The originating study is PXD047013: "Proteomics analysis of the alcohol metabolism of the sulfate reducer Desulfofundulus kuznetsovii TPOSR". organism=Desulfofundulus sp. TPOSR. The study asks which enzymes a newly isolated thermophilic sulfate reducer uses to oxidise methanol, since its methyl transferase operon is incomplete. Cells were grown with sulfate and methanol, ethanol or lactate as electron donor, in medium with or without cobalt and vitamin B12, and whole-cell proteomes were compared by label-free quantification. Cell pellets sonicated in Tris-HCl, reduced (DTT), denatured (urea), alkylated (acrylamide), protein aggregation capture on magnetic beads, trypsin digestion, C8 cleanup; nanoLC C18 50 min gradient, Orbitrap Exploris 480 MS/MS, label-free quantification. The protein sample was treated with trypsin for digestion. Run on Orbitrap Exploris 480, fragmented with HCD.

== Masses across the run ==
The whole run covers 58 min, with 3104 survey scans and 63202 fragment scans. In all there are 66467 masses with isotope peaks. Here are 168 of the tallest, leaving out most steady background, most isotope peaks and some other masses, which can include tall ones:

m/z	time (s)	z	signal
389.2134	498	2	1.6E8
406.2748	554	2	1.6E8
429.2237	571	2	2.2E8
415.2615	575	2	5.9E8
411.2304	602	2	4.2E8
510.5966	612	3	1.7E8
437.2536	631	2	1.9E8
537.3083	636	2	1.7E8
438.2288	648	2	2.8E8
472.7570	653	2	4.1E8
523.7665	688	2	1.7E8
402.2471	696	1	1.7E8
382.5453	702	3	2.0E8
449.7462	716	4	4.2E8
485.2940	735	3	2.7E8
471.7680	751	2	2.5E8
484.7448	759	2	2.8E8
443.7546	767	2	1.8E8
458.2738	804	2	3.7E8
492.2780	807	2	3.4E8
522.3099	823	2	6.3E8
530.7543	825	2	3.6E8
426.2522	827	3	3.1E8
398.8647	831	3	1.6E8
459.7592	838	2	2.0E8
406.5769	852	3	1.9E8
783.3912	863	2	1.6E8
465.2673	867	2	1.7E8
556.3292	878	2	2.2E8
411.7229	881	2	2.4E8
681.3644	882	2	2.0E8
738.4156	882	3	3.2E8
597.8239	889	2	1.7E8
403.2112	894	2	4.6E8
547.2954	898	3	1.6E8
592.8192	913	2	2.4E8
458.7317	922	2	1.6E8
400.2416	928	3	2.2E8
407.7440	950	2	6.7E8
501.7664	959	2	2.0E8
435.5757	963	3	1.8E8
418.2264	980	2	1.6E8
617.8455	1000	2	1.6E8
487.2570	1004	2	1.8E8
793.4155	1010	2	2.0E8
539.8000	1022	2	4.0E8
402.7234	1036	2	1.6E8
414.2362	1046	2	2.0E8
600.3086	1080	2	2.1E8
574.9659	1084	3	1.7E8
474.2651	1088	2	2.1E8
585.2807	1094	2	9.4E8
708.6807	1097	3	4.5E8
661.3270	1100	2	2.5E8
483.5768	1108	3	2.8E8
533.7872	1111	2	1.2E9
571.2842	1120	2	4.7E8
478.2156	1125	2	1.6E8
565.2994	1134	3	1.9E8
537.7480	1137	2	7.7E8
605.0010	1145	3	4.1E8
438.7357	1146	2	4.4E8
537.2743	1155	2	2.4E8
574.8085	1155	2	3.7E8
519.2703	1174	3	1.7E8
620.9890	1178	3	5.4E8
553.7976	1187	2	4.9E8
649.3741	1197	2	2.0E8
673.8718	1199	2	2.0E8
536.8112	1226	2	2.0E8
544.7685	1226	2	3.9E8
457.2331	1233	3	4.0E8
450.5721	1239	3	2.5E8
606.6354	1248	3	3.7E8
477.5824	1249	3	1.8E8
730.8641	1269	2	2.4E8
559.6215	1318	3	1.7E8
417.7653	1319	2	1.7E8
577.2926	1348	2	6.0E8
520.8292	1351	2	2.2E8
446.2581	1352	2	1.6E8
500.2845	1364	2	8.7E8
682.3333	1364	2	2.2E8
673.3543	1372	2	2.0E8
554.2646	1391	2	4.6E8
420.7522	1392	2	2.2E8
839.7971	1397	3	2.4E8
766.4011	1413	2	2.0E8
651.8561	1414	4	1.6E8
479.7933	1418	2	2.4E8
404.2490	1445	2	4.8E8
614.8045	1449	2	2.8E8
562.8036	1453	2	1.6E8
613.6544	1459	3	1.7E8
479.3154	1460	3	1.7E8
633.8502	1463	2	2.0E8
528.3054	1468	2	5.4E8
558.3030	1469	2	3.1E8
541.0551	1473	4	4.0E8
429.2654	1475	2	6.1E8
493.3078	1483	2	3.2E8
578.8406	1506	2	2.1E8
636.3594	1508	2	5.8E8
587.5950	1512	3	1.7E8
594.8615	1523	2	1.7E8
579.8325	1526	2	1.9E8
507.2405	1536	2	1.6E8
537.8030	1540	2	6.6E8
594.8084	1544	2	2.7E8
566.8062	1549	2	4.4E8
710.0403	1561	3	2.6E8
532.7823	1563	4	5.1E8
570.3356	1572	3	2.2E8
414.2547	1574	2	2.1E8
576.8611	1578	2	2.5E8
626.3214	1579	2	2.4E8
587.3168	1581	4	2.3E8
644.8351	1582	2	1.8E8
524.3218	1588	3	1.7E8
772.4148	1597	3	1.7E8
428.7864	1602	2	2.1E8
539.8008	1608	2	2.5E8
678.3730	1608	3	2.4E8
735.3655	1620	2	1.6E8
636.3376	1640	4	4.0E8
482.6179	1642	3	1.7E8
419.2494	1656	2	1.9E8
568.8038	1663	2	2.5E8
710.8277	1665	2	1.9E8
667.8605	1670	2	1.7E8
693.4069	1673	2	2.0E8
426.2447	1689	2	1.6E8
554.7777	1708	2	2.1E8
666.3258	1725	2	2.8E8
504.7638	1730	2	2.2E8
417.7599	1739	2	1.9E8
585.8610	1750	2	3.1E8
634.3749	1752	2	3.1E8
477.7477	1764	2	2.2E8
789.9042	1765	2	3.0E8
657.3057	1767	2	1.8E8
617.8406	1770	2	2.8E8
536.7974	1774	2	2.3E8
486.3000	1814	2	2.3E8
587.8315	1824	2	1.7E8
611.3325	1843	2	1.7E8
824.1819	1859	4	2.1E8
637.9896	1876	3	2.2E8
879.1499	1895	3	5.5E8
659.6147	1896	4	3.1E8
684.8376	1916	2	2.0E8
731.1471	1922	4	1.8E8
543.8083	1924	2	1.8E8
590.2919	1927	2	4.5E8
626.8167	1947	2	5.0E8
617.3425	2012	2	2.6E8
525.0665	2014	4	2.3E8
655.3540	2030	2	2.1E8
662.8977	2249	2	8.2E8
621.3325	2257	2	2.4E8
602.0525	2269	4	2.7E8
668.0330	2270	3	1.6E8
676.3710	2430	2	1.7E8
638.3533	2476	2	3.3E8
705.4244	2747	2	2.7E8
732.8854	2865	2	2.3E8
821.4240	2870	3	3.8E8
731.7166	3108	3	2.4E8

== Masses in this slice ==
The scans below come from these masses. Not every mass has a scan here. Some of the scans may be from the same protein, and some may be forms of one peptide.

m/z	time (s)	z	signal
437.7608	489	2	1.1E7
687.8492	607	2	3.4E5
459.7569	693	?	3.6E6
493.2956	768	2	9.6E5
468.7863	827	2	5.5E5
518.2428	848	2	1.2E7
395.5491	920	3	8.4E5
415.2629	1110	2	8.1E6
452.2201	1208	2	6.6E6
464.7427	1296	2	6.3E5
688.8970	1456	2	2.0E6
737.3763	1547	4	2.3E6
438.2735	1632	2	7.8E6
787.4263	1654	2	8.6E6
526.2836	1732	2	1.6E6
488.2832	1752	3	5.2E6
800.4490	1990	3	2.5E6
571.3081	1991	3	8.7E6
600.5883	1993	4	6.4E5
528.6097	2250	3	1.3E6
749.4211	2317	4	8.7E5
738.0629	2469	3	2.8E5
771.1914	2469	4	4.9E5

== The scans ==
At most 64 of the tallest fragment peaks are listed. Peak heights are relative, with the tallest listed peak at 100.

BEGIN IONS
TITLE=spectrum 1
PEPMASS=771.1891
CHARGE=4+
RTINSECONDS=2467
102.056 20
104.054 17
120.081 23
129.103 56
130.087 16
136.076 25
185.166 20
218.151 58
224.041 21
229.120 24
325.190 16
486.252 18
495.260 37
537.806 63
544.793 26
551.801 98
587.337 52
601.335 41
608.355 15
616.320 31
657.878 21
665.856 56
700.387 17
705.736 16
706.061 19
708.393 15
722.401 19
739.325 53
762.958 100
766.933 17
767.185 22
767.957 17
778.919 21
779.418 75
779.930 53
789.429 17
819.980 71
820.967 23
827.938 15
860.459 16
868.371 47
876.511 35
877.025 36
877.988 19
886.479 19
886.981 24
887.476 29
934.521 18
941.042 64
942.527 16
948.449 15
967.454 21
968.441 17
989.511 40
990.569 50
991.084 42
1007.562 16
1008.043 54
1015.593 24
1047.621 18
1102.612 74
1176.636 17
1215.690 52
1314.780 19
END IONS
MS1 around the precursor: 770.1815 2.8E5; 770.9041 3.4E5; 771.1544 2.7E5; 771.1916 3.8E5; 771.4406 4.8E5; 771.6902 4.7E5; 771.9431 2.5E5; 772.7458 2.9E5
Plausible peptides:
1. IFREKDAELVEINPLVLSGEKLIAADAK, probability 99%
Protein: Succinate--CoA ligase [ADP-forming] subunit beta (sucC, A0A1M6BK30, Desulfofundulus thermosubterraneus)
Peak labels:
mz,ion
762.96,y15^2
551.80,b9^2
779.42,b13^2
1102.61,y11
819.98,y16^2
941.04,y18^2
218.15,y2
665.86,b11^2
129.10,y1-H2O
1215.69,y12
990.57,b17^2
601.34,b10^2
989.51,b8
495.26,b8^2
876.51,y17^2
1015.59,y10
229.12,int VE
120.08,F immonium
767.19,prec-NH3^4 13C
102.06,E immonium
1314.78,y13
722.40,b12^2
486.25,b8-H2O^2
789.43,b6
766.93,prec-NH3^4
325.19,int INP
130.09,y1-NH3
860.46,b7
608.36,y12^2
827.94,b14^2

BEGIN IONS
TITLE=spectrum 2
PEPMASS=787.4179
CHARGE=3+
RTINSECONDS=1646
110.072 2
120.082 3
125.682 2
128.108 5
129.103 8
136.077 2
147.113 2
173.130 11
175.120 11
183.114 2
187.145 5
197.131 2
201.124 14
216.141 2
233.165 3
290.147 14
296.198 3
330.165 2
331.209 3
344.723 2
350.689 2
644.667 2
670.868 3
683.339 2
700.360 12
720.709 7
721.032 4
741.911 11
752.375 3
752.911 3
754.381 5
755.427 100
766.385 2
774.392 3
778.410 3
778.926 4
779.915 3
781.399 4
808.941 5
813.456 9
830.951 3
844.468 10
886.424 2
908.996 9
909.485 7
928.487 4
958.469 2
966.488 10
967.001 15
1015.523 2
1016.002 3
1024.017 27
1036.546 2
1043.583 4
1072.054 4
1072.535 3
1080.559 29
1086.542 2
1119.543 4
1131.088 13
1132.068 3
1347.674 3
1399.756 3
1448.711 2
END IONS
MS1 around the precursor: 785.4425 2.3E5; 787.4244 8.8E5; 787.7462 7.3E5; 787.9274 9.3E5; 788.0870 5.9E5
Plausible peptides:
1. VTIDDEALYRQKDLPVVDDR, probability 90%
Protein: Succinate--CoA ligase [ADP-forming] subunit beta (sucC, A0A1M6BK30, Desulfofundulus thermosubterraneus)
Peak labels:
mz,ion
1080.56,y18^2
1024.02,y17^2
201.12,b2
290.15,y2
1131.09,y19^2
700.36,y6
173.13,a2
175.12,y1
844.47,y14^2
966.49,y16^2
813.46,y7
909.00,y15^2
720.71,y18^3
808.94,y13^2
928.49,y8
781.40,prec-H2O^3
1072.05,y18-NH3^2
774.39,b13^2
296.20,b3-H2O
670.87,y11^2
830.95,b14^2
350.69,y6^2
136.08,Y immonium
183.11,b2-H2O
197.13,int PV
683.34,y6-NH3

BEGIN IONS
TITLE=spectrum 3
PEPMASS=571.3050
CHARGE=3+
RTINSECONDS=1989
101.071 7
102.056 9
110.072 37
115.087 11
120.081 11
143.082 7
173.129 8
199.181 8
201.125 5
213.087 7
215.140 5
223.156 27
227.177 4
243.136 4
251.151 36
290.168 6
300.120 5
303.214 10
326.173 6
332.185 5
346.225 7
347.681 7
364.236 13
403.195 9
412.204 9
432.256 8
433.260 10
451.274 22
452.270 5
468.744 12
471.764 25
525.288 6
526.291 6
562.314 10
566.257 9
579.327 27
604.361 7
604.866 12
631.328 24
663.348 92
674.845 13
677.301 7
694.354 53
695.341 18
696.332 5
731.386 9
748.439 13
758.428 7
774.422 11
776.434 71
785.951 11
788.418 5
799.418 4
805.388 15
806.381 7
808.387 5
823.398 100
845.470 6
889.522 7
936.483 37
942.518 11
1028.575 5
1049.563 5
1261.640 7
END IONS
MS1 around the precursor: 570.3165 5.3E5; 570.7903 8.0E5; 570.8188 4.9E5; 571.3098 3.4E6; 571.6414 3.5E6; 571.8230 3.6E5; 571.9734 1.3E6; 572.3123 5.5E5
Plausible peptides:
1. HLISPDLLEN(+0.98)FERK, probability 90%
Protein: Protein-arginine kinase (mcsB, A0A6N7IQW2, Desulfofundulus thermobenzoicus)
Peak labels:
mz,ion
823.40,y6
663.35,b6
776.43,b7
694.35,y5
110.07,H immonium
936.48,y7
251.15,b2
579.33,y4
223.16,a2
631.33,y10^2
805.39,y6-H2O
364.24,b3
674.85,y11^2
748.44,a7
468.74,y7^2
120.08,F immonium
433.26,b4-H2O
303.21,y2
731.39,y12^2
403.20,y6-H2O^2
412.20,y6^2
102.06,E immonium
173.13,int IS-CO
199.18,int LI-CO
432.26,y3
213.09,int PD
346.23,b3-H2O
1261.64,y10
889.52,b8
758.43,b7-H2O
347.68,y5^2
290.17,y4^2
525.29,y8^2
326.17,int PDL
1049.56,y8
300.12,int SPD
215.14,int LE-CO
201.13,int IS
227.18,int LI
243.14,int LE

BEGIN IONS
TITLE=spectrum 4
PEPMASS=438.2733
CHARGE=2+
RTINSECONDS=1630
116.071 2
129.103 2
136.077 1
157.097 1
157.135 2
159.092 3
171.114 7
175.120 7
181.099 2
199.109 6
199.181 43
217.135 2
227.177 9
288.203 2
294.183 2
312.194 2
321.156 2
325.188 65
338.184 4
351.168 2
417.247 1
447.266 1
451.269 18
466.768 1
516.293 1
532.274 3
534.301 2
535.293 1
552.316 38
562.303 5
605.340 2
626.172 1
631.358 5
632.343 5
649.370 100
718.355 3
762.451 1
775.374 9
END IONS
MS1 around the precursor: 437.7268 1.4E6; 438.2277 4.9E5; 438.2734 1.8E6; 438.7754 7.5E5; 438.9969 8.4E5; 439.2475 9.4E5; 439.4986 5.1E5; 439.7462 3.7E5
Plausible peptides:
1. LLPTLYR, probability 99%
Protein: Succinate--CoA ligase [ADP-forming] subunit beta (sucC, A0A1M6BK30, Desulfofundulus thermosubterraneus)
Peak labels:
mz,ion
649.37,y5
325.19,y5^2
199.18,a2
552.32,y4
451.27,y3
227.18,b2
175.12,y1
171.11,int PT-CO
199.11,int PT
632.34,y5-NH3
631.36,y5-H2O
338.18,y2
294.18,int LPT-H2O
312.19,int LPT
321.16,y2-NH3
534.30,y4-H2O
181.10,int PT-H2O
762.45,y6
136.08,Y immonium
535.29,y4-NH3

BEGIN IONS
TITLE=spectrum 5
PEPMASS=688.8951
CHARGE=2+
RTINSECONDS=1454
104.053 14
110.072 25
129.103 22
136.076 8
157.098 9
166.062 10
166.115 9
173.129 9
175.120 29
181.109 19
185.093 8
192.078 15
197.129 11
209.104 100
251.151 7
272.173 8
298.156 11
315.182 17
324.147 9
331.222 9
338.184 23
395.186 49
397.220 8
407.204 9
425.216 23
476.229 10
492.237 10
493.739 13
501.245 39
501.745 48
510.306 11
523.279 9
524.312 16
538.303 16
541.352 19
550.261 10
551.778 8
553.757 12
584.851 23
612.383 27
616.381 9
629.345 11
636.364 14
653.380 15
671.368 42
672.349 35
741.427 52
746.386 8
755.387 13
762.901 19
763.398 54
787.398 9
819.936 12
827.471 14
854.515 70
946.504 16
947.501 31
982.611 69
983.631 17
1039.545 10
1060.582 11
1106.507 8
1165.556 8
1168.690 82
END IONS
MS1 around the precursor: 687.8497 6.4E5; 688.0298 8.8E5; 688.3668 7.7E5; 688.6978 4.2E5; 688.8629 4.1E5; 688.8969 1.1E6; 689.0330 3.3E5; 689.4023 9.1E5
Plausible peptides:
1. AHWKIEAPGLVR, probability 99%
Protein: Large ribosomal subunit protein bL32 (rpmF, A0A6N7INZ8, Desulfofundulus thermobenzoicus)
Peak labels:
mz,ion
209.10,b2
1168.69,y10
854.52,y8
982.61,y9
741.43,y7
395.19,b3
175.12,y1
612.38,y6
110.07,H immonium
584.85,y10^2
181.11,a2
541.35,y5
315.18,int WK
653.38,y11^2
636.36,b5
523.28,b4
324.15,int HW

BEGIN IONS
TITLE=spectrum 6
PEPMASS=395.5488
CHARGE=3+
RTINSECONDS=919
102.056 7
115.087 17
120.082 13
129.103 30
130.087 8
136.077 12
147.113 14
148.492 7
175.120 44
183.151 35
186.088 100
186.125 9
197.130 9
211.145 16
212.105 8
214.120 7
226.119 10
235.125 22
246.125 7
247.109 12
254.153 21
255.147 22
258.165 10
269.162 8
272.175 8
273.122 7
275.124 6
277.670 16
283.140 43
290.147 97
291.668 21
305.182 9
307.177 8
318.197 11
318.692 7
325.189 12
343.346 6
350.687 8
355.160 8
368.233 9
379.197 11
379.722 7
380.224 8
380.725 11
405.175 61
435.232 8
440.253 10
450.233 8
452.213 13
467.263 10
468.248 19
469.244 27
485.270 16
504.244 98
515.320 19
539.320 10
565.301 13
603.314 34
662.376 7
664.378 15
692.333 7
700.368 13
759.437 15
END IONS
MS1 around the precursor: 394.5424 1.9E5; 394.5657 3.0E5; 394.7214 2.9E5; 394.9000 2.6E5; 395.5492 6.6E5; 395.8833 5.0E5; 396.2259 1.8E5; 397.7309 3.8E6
Compared with scan 2, this peptide measures about 1175.61 Da lighter. Recurring here: that scan's y1, y2, y6 and y6^2.
Plausible peptides:
1. QKDLPVVDDR, probability 99%
Protein: Succinate--CoA ligase [ADP-forming] subunit beta (sucC, A0A1M6BK30, Desulfofundulus thermosubterraneus)
Peak labels:
mz,ion
504.24,y4
290.15,y2
405.18,y3
175.12,y1
603.31,y5
291.67,b5^2
468.25,b4-NH3
485.27,b4
700.37,y6
565.30,b5-NH3
467.26,b4-H2O
355.16,b3-NH3
350.69,y6^2
273.12,y2-NH3

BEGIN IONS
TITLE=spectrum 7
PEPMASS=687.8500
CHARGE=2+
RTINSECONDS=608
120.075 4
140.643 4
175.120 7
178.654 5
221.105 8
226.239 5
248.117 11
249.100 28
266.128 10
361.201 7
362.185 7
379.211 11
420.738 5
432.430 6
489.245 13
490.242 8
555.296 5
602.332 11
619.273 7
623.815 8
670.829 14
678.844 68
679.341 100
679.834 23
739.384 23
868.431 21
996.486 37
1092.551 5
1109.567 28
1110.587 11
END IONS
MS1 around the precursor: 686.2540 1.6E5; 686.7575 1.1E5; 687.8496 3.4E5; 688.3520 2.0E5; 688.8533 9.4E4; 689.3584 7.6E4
Plausible peptides:
1. QHIQEHLANER, probability 99%
Protein: DUF202 domain-containing protein (GFC01_14470, A0A6N7IU57, Desulfofundulus thermobenzoicus)
Peak labels:
mz,ion
679.34,prec-NH3^2
678.84,prec-H2O^2
996.49,y8
249.10,b2-NH3
1109.57,y9
739.38,y6
868.43,y7
489.25,y4
602.33,y5
379.21,b3
248.12,b2-H2O
266.13,b2
490.24,b4-NH3
623.82,y10^2
619.27,b5-NH3
361.20,b3-H2O
362.19,b3-NH3
175.12,y1
1092.55,y9-NH3
555.30,y9^2

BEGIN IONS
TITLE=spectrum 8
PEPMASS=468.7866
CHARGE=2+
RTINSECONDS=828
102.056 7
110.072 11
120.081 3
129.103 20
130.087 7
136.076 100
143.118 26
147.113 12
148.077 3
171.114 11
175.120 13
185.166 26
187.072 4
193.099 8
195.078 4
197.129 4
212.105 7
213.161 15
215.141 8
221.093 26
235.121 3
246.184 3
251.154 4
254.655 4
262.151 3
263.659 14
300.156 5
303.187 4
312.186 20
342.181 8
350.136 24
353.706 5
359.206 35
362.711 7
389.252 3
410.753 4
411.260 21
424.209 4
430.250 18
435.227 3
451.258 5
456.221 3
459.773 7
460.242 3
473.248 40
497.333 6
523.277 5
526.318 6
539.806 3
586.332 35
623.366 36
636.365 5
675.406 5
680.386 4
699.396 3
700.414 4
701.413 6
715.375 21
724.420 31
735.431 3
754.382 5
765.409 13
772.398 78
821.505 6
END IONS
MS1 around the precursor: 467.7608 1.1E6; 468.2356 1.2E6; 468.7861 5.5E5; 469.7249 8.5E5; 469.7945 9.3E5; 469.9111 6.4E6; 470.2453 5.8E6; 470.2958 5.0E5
Plausible peptides:
1. VITPHTLR, probability 99%
Protein: Tyrosine recombinase XerD (xerD, A0A1M6I806, Desulfofundulus thermosubterraneus)
Peak labels:
mz,ion
623.37,y5
724.42,y6
185.17,a2
411.26,b4
312.19,y5^2
213.16,b2
263.66,y4^2
175.12,y1
110.07,H immonium
362.71,y6^2
353.71,y6-H2O^2
254.66,y4-H2O^2
389.25,y3
Likely interfering peptide: YGEINPSR (2+, m/z 468.24): b2 221.09, y2 262.15, b3 350.14, y3 359.21, y4 473.25, y5 586.33, y6 715.38, y7 772.40

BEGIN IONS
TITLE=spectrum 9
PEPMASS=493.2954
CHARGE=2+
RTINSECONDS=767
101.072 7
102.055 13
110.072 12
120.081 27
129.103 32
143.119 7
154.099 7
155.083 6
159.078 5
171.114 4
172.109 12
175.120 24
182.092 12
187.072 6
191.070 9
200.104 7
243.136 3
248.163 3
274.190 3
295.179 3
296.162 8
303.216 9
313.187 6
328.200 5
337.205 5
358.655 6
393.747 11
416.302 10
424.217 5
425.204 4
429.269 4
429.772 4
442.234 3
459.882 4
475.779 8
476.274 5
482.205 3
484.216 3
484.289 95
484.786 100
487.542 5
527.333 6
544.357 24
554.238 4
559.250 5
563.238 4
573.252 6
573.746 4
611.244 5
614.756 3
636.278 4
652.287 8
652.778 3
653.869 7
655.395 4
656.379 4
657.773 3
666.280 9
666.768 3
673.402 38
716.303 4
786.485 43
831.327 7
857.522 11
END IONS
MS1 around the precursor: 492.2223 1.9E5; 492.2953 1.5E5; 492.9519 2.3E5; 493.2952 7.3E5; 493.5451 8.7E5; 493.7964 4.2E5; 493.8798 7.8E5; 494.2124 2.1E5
Plausible peptides:
1. QALEQLKR, probability 99%
Protein: Flagellar Assembly Protein A N-terminal region domain-containing protein (SAMN02745219_01335, A0A1M6EZ79, Desulfofundulus thermosubterraneus)
Peak labels:
mz,ion
484.79,prec-NH3^2
484.29,prec-H2O^2
786.49,y6
673.40,y5
544.36,y4
175.12,y1
102.06,E immonium
182.09,b2-H2O
172.11,a2
857.52,y7
393.75,y6^2
416.30,y3
303.22,y2
296.16,b3-NH3
200.10,b2
101.07,a1
527.33,y4-NH3
313.19,b3
328.20,y5-H2O^2
337.21,y5^2
424.22,b4-H2O
655.40,y5-H2O
425.20,b4-NH3
656.38,y5-NH3
429.27,y7^2
243.14,int LE
442.23,b4
295.18,b3-H2O

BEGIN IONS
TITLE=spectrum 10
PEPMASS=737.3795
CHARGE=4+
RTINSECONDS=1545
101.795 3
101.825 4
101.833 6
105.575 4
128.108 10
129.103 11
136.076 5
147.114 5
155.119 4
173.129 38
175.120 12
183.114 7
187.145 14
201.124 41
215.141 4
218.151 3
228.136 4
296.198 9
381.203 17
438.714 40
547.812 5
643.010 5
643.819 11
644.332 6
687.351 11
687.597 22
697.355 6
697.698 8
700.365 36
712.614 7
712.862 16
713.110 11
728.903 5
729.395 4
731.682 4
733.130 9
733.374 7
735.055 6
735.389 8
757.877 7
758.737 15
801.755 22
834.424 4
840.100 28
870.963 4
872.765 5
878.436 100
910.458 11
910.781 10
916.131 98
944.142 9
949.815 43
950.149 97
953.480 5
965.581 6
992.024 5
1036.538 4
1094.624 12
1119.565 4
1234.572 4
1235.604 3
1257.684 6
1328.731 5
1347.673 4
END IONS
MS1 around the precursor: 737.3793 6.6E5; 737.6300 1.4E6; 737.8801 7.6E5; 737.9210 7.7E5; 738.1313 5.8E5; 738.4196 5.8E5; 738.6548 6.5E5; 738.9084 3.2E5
Compared with scan 2, the neutral mass is about 586.26 Da heavier. The peaks in common include scan 2's b2 and y1. Shifted by that mass, divided by the ion's charge: scan 2's y6^2 to 643.82 (y11^2 here), y18^3 to 916.13 (y23^3 here).
Plausible peptides:
1. VTIDDEALYRQKDLPVVDDRTEAER, probability 99%
Protein: Succinate--CoA ligase [ADP-forming] subunit beta (sucC, A0A1M6BK30, Desulfofundulus thermosubterraneus)
Peak labels:
mz,ion
878.44,y22^3
916.13,y23^3
950.15,y24^3 13C
949.82,y24^3
201.12,b2
438.71,y7^2
173.13,a2
700.37,y12^2
840.10,y21^3
801.76,y20^3
687.60,y23^4 13C
381.20,y6^2
712.86,y24^4 13C
758.74,y19^3
187.15,int TI-CO
175.12,y1
713.11,y24^4 13C2
643.82,y11^2
687.35,y23^4
296.20,b3-H2O
733.13,prec-NH3^4
735.39,y18^3 13C
712.61,y24^4
183.11,b2-H2O
757.88,y13^2
697.36,y17^3
735.06,y18^3
643.01,y16^3
136.08,Y immonium
1036.54,y17-H2O^2
215.14,int TI

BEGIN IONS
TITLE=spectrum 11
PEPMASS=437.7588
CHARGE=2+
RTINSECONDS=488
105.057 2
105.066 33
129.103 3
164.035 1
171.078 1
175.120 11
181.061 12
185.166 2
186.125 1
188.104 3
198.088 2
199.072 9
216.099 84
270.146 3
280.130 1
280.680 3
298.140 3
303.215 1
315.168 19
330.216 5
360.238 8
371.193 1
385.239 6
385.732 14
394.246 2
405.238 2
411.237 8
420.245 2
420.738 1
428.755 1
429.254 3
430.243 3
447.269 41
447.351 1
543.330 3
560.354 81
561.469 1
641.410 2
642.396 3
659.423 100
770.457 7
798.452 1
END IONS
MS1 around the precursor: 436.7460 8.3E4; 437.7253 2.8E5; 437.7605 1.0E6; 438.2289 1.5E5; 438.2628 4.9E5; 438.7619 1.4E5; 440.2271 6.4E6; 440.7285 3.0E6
Plausible peptides:
1. SQVLSGKR, probability 90%
Protein: Succinate--CoA ligase [ADP-forming] subunit beta (sucC, A0A1M6BK30, Desulfofundulus thermosubterraneus)
Peak labels:
mz,ion
659.42,y6
216.10,b2
560.35,y5
447.27,y4
315.17,b3
385.73,y7-NH3^2
175.12,y1
199.07,b2-NH3
360.24,y3
770.46,y7-NH3
385.24,y7-H2O^2
330.22,y6^2
642.40,y6-NH3
298.14,b3-NH3
280.68,y5^2
188.10,a2
430.24,y4-NH3
543.33,y5-NH3
198.09,b2-H2O
394.25,y7^2
641.41,y6-H2O
428.76,prec-H2O^2
303.22,y2
186.13,int GK

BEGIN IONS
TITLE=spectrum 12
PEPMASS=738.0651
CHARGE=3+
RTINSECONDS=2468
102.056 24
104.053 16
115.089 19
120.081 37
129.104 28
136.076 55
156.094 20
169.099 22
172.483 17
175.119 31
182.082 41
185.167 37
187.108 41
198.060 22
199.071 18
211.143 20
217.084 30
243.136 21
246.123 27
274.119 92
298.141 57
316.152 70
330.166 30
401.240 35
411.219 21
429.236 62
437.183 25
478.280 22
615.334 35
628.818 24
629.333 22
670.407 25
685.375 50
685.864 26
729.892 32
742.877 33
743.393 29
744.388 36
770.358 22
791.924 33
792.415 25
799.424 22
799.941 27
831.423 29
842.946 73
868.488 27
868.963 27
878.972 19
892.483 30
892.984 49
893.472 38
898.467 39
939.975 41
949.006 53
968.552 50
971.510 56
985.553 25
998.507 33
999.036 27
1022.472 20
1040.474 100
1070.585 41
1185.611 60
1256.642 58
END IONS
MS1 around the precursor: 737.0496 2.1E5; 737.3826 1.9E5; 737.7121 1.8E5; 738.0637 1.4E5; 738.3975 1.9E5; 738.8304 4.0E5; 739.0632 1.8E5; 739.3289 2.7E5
Plausible peptides:
1. VSELVSLDLADVNLEHGFVR, probability 99%
Protein: Tyrosine recombinase XerD (xerD, A0A1M6I806, Desulfofundulus thermosubterraneus)
Peak labels:
mz,ion
842.95,y15^2
316.15,b3
429.24,b4
1185.61,y10
1256.64,y11
298.14,b3-H2O
971.51,y8
949.01,y17^2
685.38,y12^2
892.98,y16^2 13C
187.11,b2
1070.59,y9
120.08,F immonium
744.39,y6
401.24,a4
615.33,b6
742.88,y13^2
175.12,y1
217.08,int SE
892.48,y16^2
330.17,int SEL
628.82,y11^2
102.06,E immonium
169.10,b2-H2O
478.28,y4
799.42,y14^2
243.14,int EL
411.22,b4-H2O
199.07,int SE-H2O

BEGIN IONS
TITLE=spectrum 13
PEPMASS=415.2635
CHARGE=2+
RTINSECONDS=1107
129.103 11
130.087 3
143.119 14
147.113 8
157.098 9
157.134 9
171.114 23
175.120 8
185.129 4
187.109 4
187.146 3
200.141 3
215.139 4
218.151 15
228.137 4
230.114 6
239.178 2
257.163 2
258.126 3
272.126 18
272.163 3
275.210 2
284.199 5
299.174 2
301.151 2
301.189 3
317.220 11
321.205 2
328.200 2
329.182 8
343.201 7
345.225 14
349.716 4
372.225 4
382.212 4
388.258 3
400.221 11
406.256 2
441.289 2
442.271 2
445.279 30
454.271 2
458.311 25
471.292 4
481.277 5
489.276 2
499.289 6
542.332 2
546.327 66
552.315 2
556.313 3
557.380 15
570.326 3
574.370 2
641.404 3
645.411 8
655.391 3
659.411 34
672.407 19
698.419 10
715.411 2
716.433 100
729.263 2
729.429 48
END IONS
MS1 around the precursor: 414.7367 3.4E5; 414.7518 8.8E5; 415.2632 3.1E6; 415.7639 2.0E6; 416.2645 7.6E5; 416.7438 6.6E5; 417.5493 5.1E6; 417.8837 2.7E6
Plausible peptides:
1. LGLTGAVAK, probability 99%
Protein: Succinate--CoA ligase [ADP-forming] subunit beta (sucC, A0A1M6BK30, Desulfofundulus thermosubterraneus)
Peak labels:
mz,ion
716.43,y8
546.33,y6
659.41,y7
445.28,y5
171.11,b2
218.15,y2
143.12,a2
129.10,y1-H2O
317.22,y3
698.42,y8-H2O
147.11,y1
329.18,int GLTG
343.20,int LTGA
230.11,int TGA
284.20,b3
215.14,int LT
349.72,y8-H2O^2
228.14,int GAV
187.15,int LT-CO
130.09,y1-NH3
200.14,y2-H2O
388.26,y4
641.40,y7-H2O
272.16,int GLT
321.21,y7-H2O^2
299.17,int GAVA
406.26,prec-H2O^2
442.27,b5
Likely interfering peptide: VGDVIAVR (2+, m/z 414.75): b2 157.10, y1 175.12, b3 272.13, y3 345.23, y4 458.31, y5 557.38, y6 672.41, y7 729.43

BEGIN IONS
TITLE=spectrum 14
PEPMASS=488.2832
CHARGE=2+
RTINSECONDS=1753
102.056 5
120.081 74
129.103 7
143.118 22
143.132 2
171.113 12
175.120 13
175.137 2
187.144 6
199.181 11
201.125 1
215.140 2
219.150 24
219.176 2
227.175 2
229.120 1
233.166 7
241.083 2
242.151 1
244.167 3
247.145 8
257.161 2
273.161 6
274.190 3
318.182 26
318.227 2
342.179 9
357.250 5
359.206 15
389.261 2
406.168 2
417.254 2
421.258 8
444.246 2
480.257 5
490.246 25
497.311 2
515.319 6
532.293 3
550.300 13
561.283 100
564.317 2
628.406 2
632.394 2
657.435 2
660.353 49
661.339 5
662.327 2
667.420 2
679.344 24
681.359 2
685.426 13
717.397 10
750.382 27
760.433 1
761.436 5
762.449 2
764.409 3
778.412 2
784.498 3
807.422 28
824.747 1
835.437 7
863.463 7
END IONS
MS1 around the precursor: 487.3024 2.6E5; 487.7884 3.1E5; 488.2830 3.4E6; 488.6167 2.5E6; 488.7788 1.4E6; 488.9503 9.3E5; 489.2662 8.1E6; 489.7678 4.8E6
Plausible peptides: unassigned
Some peaks fit a peptide that may have been co-isolated: KLVSSLGVEEFVR (3+, m/z 488.28): y1 175.12, y3 421.26, b5 515.32, y4 550.30, b6 628.41, y5 679.34, b7 685.43, y6 778.41, b8 784.50

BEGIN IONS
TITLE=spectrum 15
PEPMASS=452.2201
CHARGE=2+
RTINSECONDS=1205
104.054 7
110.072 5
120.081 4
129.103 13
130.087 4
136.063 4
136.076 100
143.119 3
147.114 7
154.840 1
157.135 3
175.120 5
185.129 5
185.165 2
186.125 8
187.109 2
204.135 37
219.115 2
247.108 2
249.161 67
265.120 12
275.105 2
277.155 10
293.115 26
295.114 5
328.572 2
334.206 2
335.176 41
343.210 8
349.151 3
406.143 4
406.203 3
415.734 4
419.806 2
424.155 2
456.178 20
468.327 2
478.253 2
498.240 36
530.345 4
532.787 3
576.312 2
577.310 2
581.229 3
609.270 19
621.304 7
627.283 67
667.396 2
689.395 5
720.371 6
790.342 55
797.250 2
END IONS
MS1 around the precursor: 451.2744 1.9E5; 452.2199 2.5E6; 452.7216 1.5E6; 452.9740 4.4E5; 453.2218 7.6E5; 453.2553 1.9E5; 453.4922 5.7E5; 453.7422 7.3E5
Plausible peptides:
1. LYEYMGK, probability 99%
Protein: Succinate--CoA ligase [ADP-forming] subunit beta (sucC, A0A1M6BK30, Desulfofundulus thermosubterraneus)
Peak labels:
mz,ion
136.08,Y immonium
627.28,y5
249.16,a2
790.34,y6
335.18,y3
204.14,y2
498.24,y4
293.12,int YE
456.18,int YEY
609.27,y5-H2O
129.10,y1-H2O
265.12,int YE-CO
277.16,b2
186.13,y2-H2O
104.05,M immonium
147.11,y1
295.11,int YM
130.09,y1-NH3
406.14,int EYM-H2O
406.20,b3
275.11,int YE-H2O
424.16,int EYM
187.11,y2-NH3

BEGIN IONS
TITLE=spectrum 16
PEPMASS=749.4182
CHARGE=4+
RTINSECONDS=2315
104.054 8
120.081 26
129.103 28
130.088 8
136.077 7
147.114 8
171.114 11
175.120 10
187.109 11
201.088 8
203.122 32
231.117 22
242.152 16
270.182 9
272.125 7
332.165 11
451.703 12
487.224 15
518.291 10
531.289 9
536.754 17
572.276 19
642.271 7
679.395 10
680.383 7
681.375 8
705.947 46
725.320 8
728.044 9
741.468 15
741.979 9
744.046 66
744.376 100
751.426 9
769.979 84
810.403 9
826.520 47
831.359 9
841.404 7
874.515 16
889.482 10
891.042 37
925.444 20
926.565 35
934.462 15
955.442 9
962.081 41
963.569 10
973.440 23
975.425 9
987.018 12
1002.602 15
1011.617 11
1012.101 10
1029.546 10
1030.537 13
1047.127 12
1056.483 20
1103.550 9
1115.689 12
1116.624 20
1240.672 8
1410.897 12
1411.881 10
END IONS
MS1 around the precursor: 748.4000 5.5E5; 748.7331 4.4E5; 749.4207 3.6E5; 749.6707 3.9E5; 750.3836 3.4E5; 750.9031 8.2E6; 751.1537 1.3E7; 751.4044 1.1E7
Plausible peptides:
1. MVTSPDEAAAVAAEIGAPVVIKSQVLSGKR, probability 99%
Protein: Succinate--CoA ligase [ADP-forming] subunit beta (sucC, A0A1M6BK30, Desulfofundulus thermosubterraneus)
Peak labels:
mz,ion
769.98,y15^2
826.52,y16^2
705.95,y13^2
962.08,y19^2
891.04,y17^2
926.57,y18^2
203.12,a2
973.44,b10
231.12,b2
242.15,int AAV
874.52,y8
741.47,y14^2
1002.60,y9
1047.13,y21^2
1115.69,y10
1410.90,y13
171.11,int AV
1011.62,y20^2
332.17,b3
175.12,y1
831.36,b8
201.09,int EA
104.05,M immonium
272.13,int EAA

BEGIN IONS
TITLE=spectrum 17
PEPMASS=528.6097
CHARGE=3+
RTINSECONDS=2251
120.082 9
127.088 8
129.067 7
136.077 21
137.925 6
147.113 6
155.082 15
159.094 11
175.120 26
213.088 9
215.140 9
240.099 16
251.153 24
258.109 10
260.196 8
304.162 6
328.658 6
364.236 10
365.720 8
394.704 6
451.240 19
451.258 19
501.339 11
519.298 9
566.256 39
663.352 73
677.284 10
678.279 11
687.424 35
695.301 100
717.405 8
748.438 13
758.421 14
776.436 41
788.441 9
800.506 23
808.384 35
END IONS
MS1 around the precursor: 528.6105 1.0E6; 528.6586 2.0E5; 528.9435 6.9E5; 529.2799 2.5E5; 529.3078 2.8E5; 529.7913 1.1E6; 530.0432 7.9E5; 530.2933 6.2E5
Compared with scan 3, this peptide measures about 128.09 Da lighter. Recurring here: scan 3's b2, b3, b6 and b7. Moved by the same mass: that scan's y3 to 304.16 (y2 here), y5 to 566.26 (y4 here), y6 to 695.30 (y5 here), y7 to 808.38 (y6 here).
Plausible peptides:
1. HLISPDLLEN(+0.98)FER, probability 98%
Protein: Protein-arginine kinase (mcsB, A0A6N7IQW2, Desulfofundulus thermobenzoicus)
Peak labels:
mz,ion
695.30,y5
663.35,b6
776.44,b7
566.26,y4
808.38,y6
175.12,y1
251.15,b2
451.26,b4
758.42,b7-H2O
748.44,a7
678.28,y5-NH3
364.24,b3
677.28,y5-H2O
120.08,F immonium
213.09,int PD
304.16,y2

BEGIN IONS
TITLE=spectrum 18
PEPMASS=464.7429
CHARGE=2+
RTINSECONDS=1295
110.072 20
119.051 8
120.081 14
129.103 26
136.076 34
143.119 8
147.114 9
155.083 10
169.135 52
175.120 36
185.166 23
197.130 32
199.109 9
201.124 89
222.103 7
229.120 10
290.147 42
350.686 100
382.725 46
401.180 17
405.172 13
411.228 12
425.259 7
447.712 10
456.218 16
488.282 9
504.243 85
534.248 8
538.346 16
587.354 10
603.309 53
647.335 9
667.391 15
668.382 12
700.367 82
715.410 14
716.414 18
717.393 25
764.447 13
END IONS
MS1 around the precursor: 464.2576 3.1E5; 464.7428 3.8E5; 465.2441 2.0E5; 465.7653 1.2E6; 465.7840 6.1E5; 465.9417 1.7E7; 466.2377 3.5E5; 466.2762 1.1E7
Relative to scan 6, the neutral mass is about 256.15 Da lighter. The peaks in common include scan 6's y1, y2, y3, y4, y5, y6 and y6^2. Moved by the same mass: scan 6's b4 to 229.12 (b2 here).
Plausible peptides:
1. DLPVVDDR, probability 99%
Protein: Succinate--CoA ligase [ADP-forming] subunit beta (sucC, A0A1M6BK30, Desulfofundulus thermosubterraneus)
Peak labels:
mz,ion
350.69,y6^2
201.12,a2
504.24,y4
700.37,y6
603.31,y5
169.14,int PV-CO
290.15,y2
175.12,y1
197.13,int PV
405.17,y3
411.23,int PVVD
229.12,b2

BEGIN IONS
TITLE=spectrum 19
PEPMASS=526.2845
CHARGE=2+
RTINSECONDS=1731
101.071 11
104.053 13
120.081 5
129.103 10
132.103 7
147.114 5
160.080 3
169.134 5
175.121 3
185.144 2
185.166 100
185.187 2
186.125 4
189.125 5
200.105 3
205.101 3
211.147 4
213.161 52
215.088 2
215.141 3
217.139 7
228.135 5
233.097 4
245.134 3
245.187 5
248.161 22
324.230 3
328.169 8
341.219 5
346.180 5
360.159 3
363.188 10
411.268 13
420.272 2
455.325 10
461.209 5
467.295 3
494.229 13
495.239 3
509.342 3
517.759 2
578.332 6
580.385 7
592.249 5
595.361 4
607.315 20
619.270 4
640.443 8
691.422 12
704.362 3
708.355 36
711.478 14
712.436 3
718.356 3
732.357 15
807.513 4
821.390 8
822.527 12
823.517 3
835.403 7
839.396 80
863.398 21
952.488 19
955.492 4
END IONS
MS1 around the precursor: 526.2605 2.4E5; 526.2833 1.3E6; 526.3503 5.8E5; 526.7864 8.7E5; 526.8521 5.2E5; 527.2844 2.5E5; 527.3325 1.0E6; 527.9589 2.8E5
Plausible peptides:
1. VLMTLMDTK, probability 99%
Protein: Flagellar Assembly Protein A N-terminal region domain-containing protein (SAMN02745219_01335, A0A1M6EZ79, Desulfofundulus thermosubterraneus)
Peak labels:
mz,ion
185.17,a2
839.40,y7
213.16,b2
248.16,y2
607.32,y5
952.49,y8
494.23,y4
104.05,M immonium
129.10,y1-H2O
363.19,y3
821.39,y7-H2O
328.17,int LMT-H2O
217.14,int LM-CO
147.11,y1
346.18,int LMT
461.21,int TLMD
233.10,int MT
205.10,int MT-CO
245.13,int LM
215.14,int TL
360.16,int LMD
215.09,int MT-H2O

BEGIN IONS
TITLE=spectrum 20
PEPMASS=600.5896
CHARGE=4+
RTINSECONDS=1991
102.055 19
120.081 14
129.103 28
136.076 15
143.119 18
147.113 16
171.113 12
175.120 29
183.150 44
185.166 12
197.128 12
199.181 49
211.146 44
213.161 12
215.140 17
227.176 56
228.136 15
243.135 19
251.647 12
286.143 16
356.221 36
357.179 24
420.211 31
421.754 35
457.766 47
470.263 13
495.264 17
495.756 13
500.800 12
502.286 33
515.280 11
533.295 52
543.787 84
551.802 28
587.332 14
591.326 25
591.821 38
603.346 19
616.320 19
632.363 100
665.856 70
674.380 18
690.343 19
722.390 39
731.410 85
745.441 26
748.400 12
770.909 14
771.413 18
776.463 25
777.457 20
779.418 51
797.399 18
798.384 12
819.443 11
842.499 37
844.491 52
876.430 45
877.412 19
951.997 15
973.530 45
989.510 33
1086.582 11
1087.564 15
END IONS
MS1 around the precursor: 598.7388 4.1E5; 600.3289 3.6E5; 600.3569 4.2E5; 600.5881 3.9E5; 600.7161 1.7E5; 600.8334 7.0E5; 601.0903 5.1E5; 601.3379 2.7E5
Relative to scan 1, this peptide measures about 682.40 Da lighter. The peaks in common include that scan's b8, b8^2, b9^2, b11^2, b12^2 and b13^2. Shifted by that mass, divided by the ion's charge: that scan's y11 to 420.21 (y4 here), y12 to 533.30 (y5 here), y15^2 to 421.75 (y8^2 here).
Plausible peptides:
1. IFREKDAELVEINPLVLSGEK, probability 99%
Protein: Succinate--CoA ligase [ADP-forming] subunit beta (sucC, A0A1M6BK30, Desulfofundulus thermosubterraneus)
Peak labels:
mz,ion
632.36,y6
665.86,b11^2
533.30,y5
779.42,b13^2
722.39,b12^2
842.50,y8
421.75,y8^2
989.51,b8
420.21,y4
129.10,y1-H2O
551.80,b9^2
745.44,y7
591.33,y11-NH3^2
357.18,int EIN
102.06,E immonium
771.41,b6-H2O
495.26,b8^2
147.11,y1
120.08,F immonium
770.91,b13-NH3^2
470.26,y9-NH3^2
515.28,y5-H2O
819.44,b14-NH3^2
Likely interfering peptide: LLELGAIEVSR (2+, m/z 600.36): y1 175.12, b2 227.18, b3 356.22, y5 603.35, y7 731.41, y8 844.49, y9 973.53

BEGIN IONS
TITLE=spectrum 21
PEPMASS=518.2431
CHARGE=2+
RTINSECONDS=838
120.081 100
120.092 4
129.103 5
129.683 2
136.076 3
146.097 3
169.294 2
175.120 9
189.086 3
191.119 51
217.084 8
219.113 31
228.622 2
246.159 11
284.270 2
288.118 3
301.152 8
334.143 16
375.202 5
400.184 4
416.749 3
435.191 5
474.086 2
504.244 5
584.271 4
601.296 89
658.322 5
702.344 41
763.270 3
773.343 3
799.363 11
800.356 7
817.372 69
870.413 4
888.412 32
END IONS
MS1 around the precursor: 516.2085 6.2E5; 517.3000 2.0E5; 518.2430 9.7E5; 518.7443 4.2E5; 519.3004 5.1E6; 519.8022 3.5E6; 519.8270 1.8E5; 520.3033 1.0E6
Plausible peptides:
1. FADTPEEAR, probability 99%
Protein: Succinate--CoA ligase [ADP-forming] subunit beta (sucC, A0A1M6BK30, Desulfofundulus thermosubterraneus)
Peak labels:
mz,ion
120.08,F immonium
601.30,y5
817.37,y7
191.12,a2
702.34,y6
888.41,y8
219.11,b2
334.14,b3
246.16,y2
799.36,y7-H2O
175.12,y1
301.15,y5^2
217.08,int DT
800.36,y7-NH3
504.24,y4
375.20,y3
435.19,b4
400.18,y7-H2O^2
584.27,y5-NH3
870.41,y8-H2O
288.12,int ADT
189.09,int DT-CO

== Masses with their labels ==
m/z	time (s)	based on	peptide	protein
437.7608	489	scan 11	SQVLSGKR	sucC
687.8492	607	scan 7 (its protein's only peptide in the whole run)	QHIQEHLANER	DUF202 domain-containing protein (A0A6N7IU57) (rests on one peptide)
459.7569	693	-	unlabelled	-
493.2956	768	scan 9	QALEQLKR	Flagellar Assembly Protein A N-terminal region domain-containing protein (A0A1M6EZ79)
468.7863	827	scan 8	VITPHTLR	xerD
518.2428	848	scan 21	FADTPEEAR	sucC
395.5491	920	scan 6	QKDLPVVDDR	sucC
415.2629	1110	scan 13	LGLTGAVAK	sucC
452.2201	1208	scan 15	LYEYMGK	sucC
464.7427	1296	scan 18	DLPVVDDR	sucC
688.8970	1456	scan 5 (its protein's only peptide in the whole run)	AHWKIEAPGLVR	rpmF (rests on one peptide)
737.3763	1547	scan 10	VTIDDEALYRQKDLPVVDDRTEAER	sucC
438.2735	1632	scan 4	LLPTLYR	sucC
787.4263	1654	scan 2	VTIDDEALYRQKDLPVVDDR	sucC
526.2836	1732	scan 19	VLMTLMDTK	Flagellar Assembly Protein A N-terminal region domain-containing protein (A0A1M6EZ79)
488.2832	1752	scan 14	unlabelled	-
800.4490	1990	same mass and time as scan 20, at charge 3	IFREKDAELVEINPLVLSGEK	sucC
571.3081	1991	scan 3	HLISPDLLEN(+0.98)FERK	mcsB
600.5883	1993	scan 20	IFREKDAELVEINPLVLSGEK	sucC
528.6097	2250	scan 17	HLISPDLLEN(+0.98)FER	mcsB
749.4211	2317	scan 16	MVTSPDEAAAVAAEIGAPVVIKSQVLSGKR	sucC
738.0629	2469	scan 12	VSELVSLDLADVNLEHGFVR	xerD
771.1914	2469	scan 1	IFREKDAELVEINPLVLSGEKLIAADAK	sucC

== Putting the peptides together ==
- Scans 1, 2, 4, 6, 10, 11, 13, 15, 16, 18, 20 and 21: 12 peptides of Succinate--CoA ligase [ADP-forming] subunit beta (sucC, A0A1M6BK30, Desulfofundulus thermosubterraneus). These scans cover residues 3-9, 24-53, 61-69, 156-164 and 169-228 of its 371 residues.
- Scans 3 and 17: 2 peptides of Protein-arginine kinase (mcsB, A0A6N7IQW2, Desulfofundulus thermobenzoicus). These scans cover residues 93-106 of its 357 residues.
- Scans 8 and 12: 2 peptides of Tyrosine recombinase XerD (xerD, A0A1M6I806, Desulfofundulus thermosubterraneus). These scans cover residues 146-165 and 236-243 of its 294 residues.
- Scans 9 and 19: 2 peptides of Flagellar Assembly Protein A N-terminal region domain-containing protein (SAMN02745219_01335, A0A1M6EZ79, Desulfofundulus thermosubterraneus). These scans cover residues 279-286 and 300-308 of its 496 residues.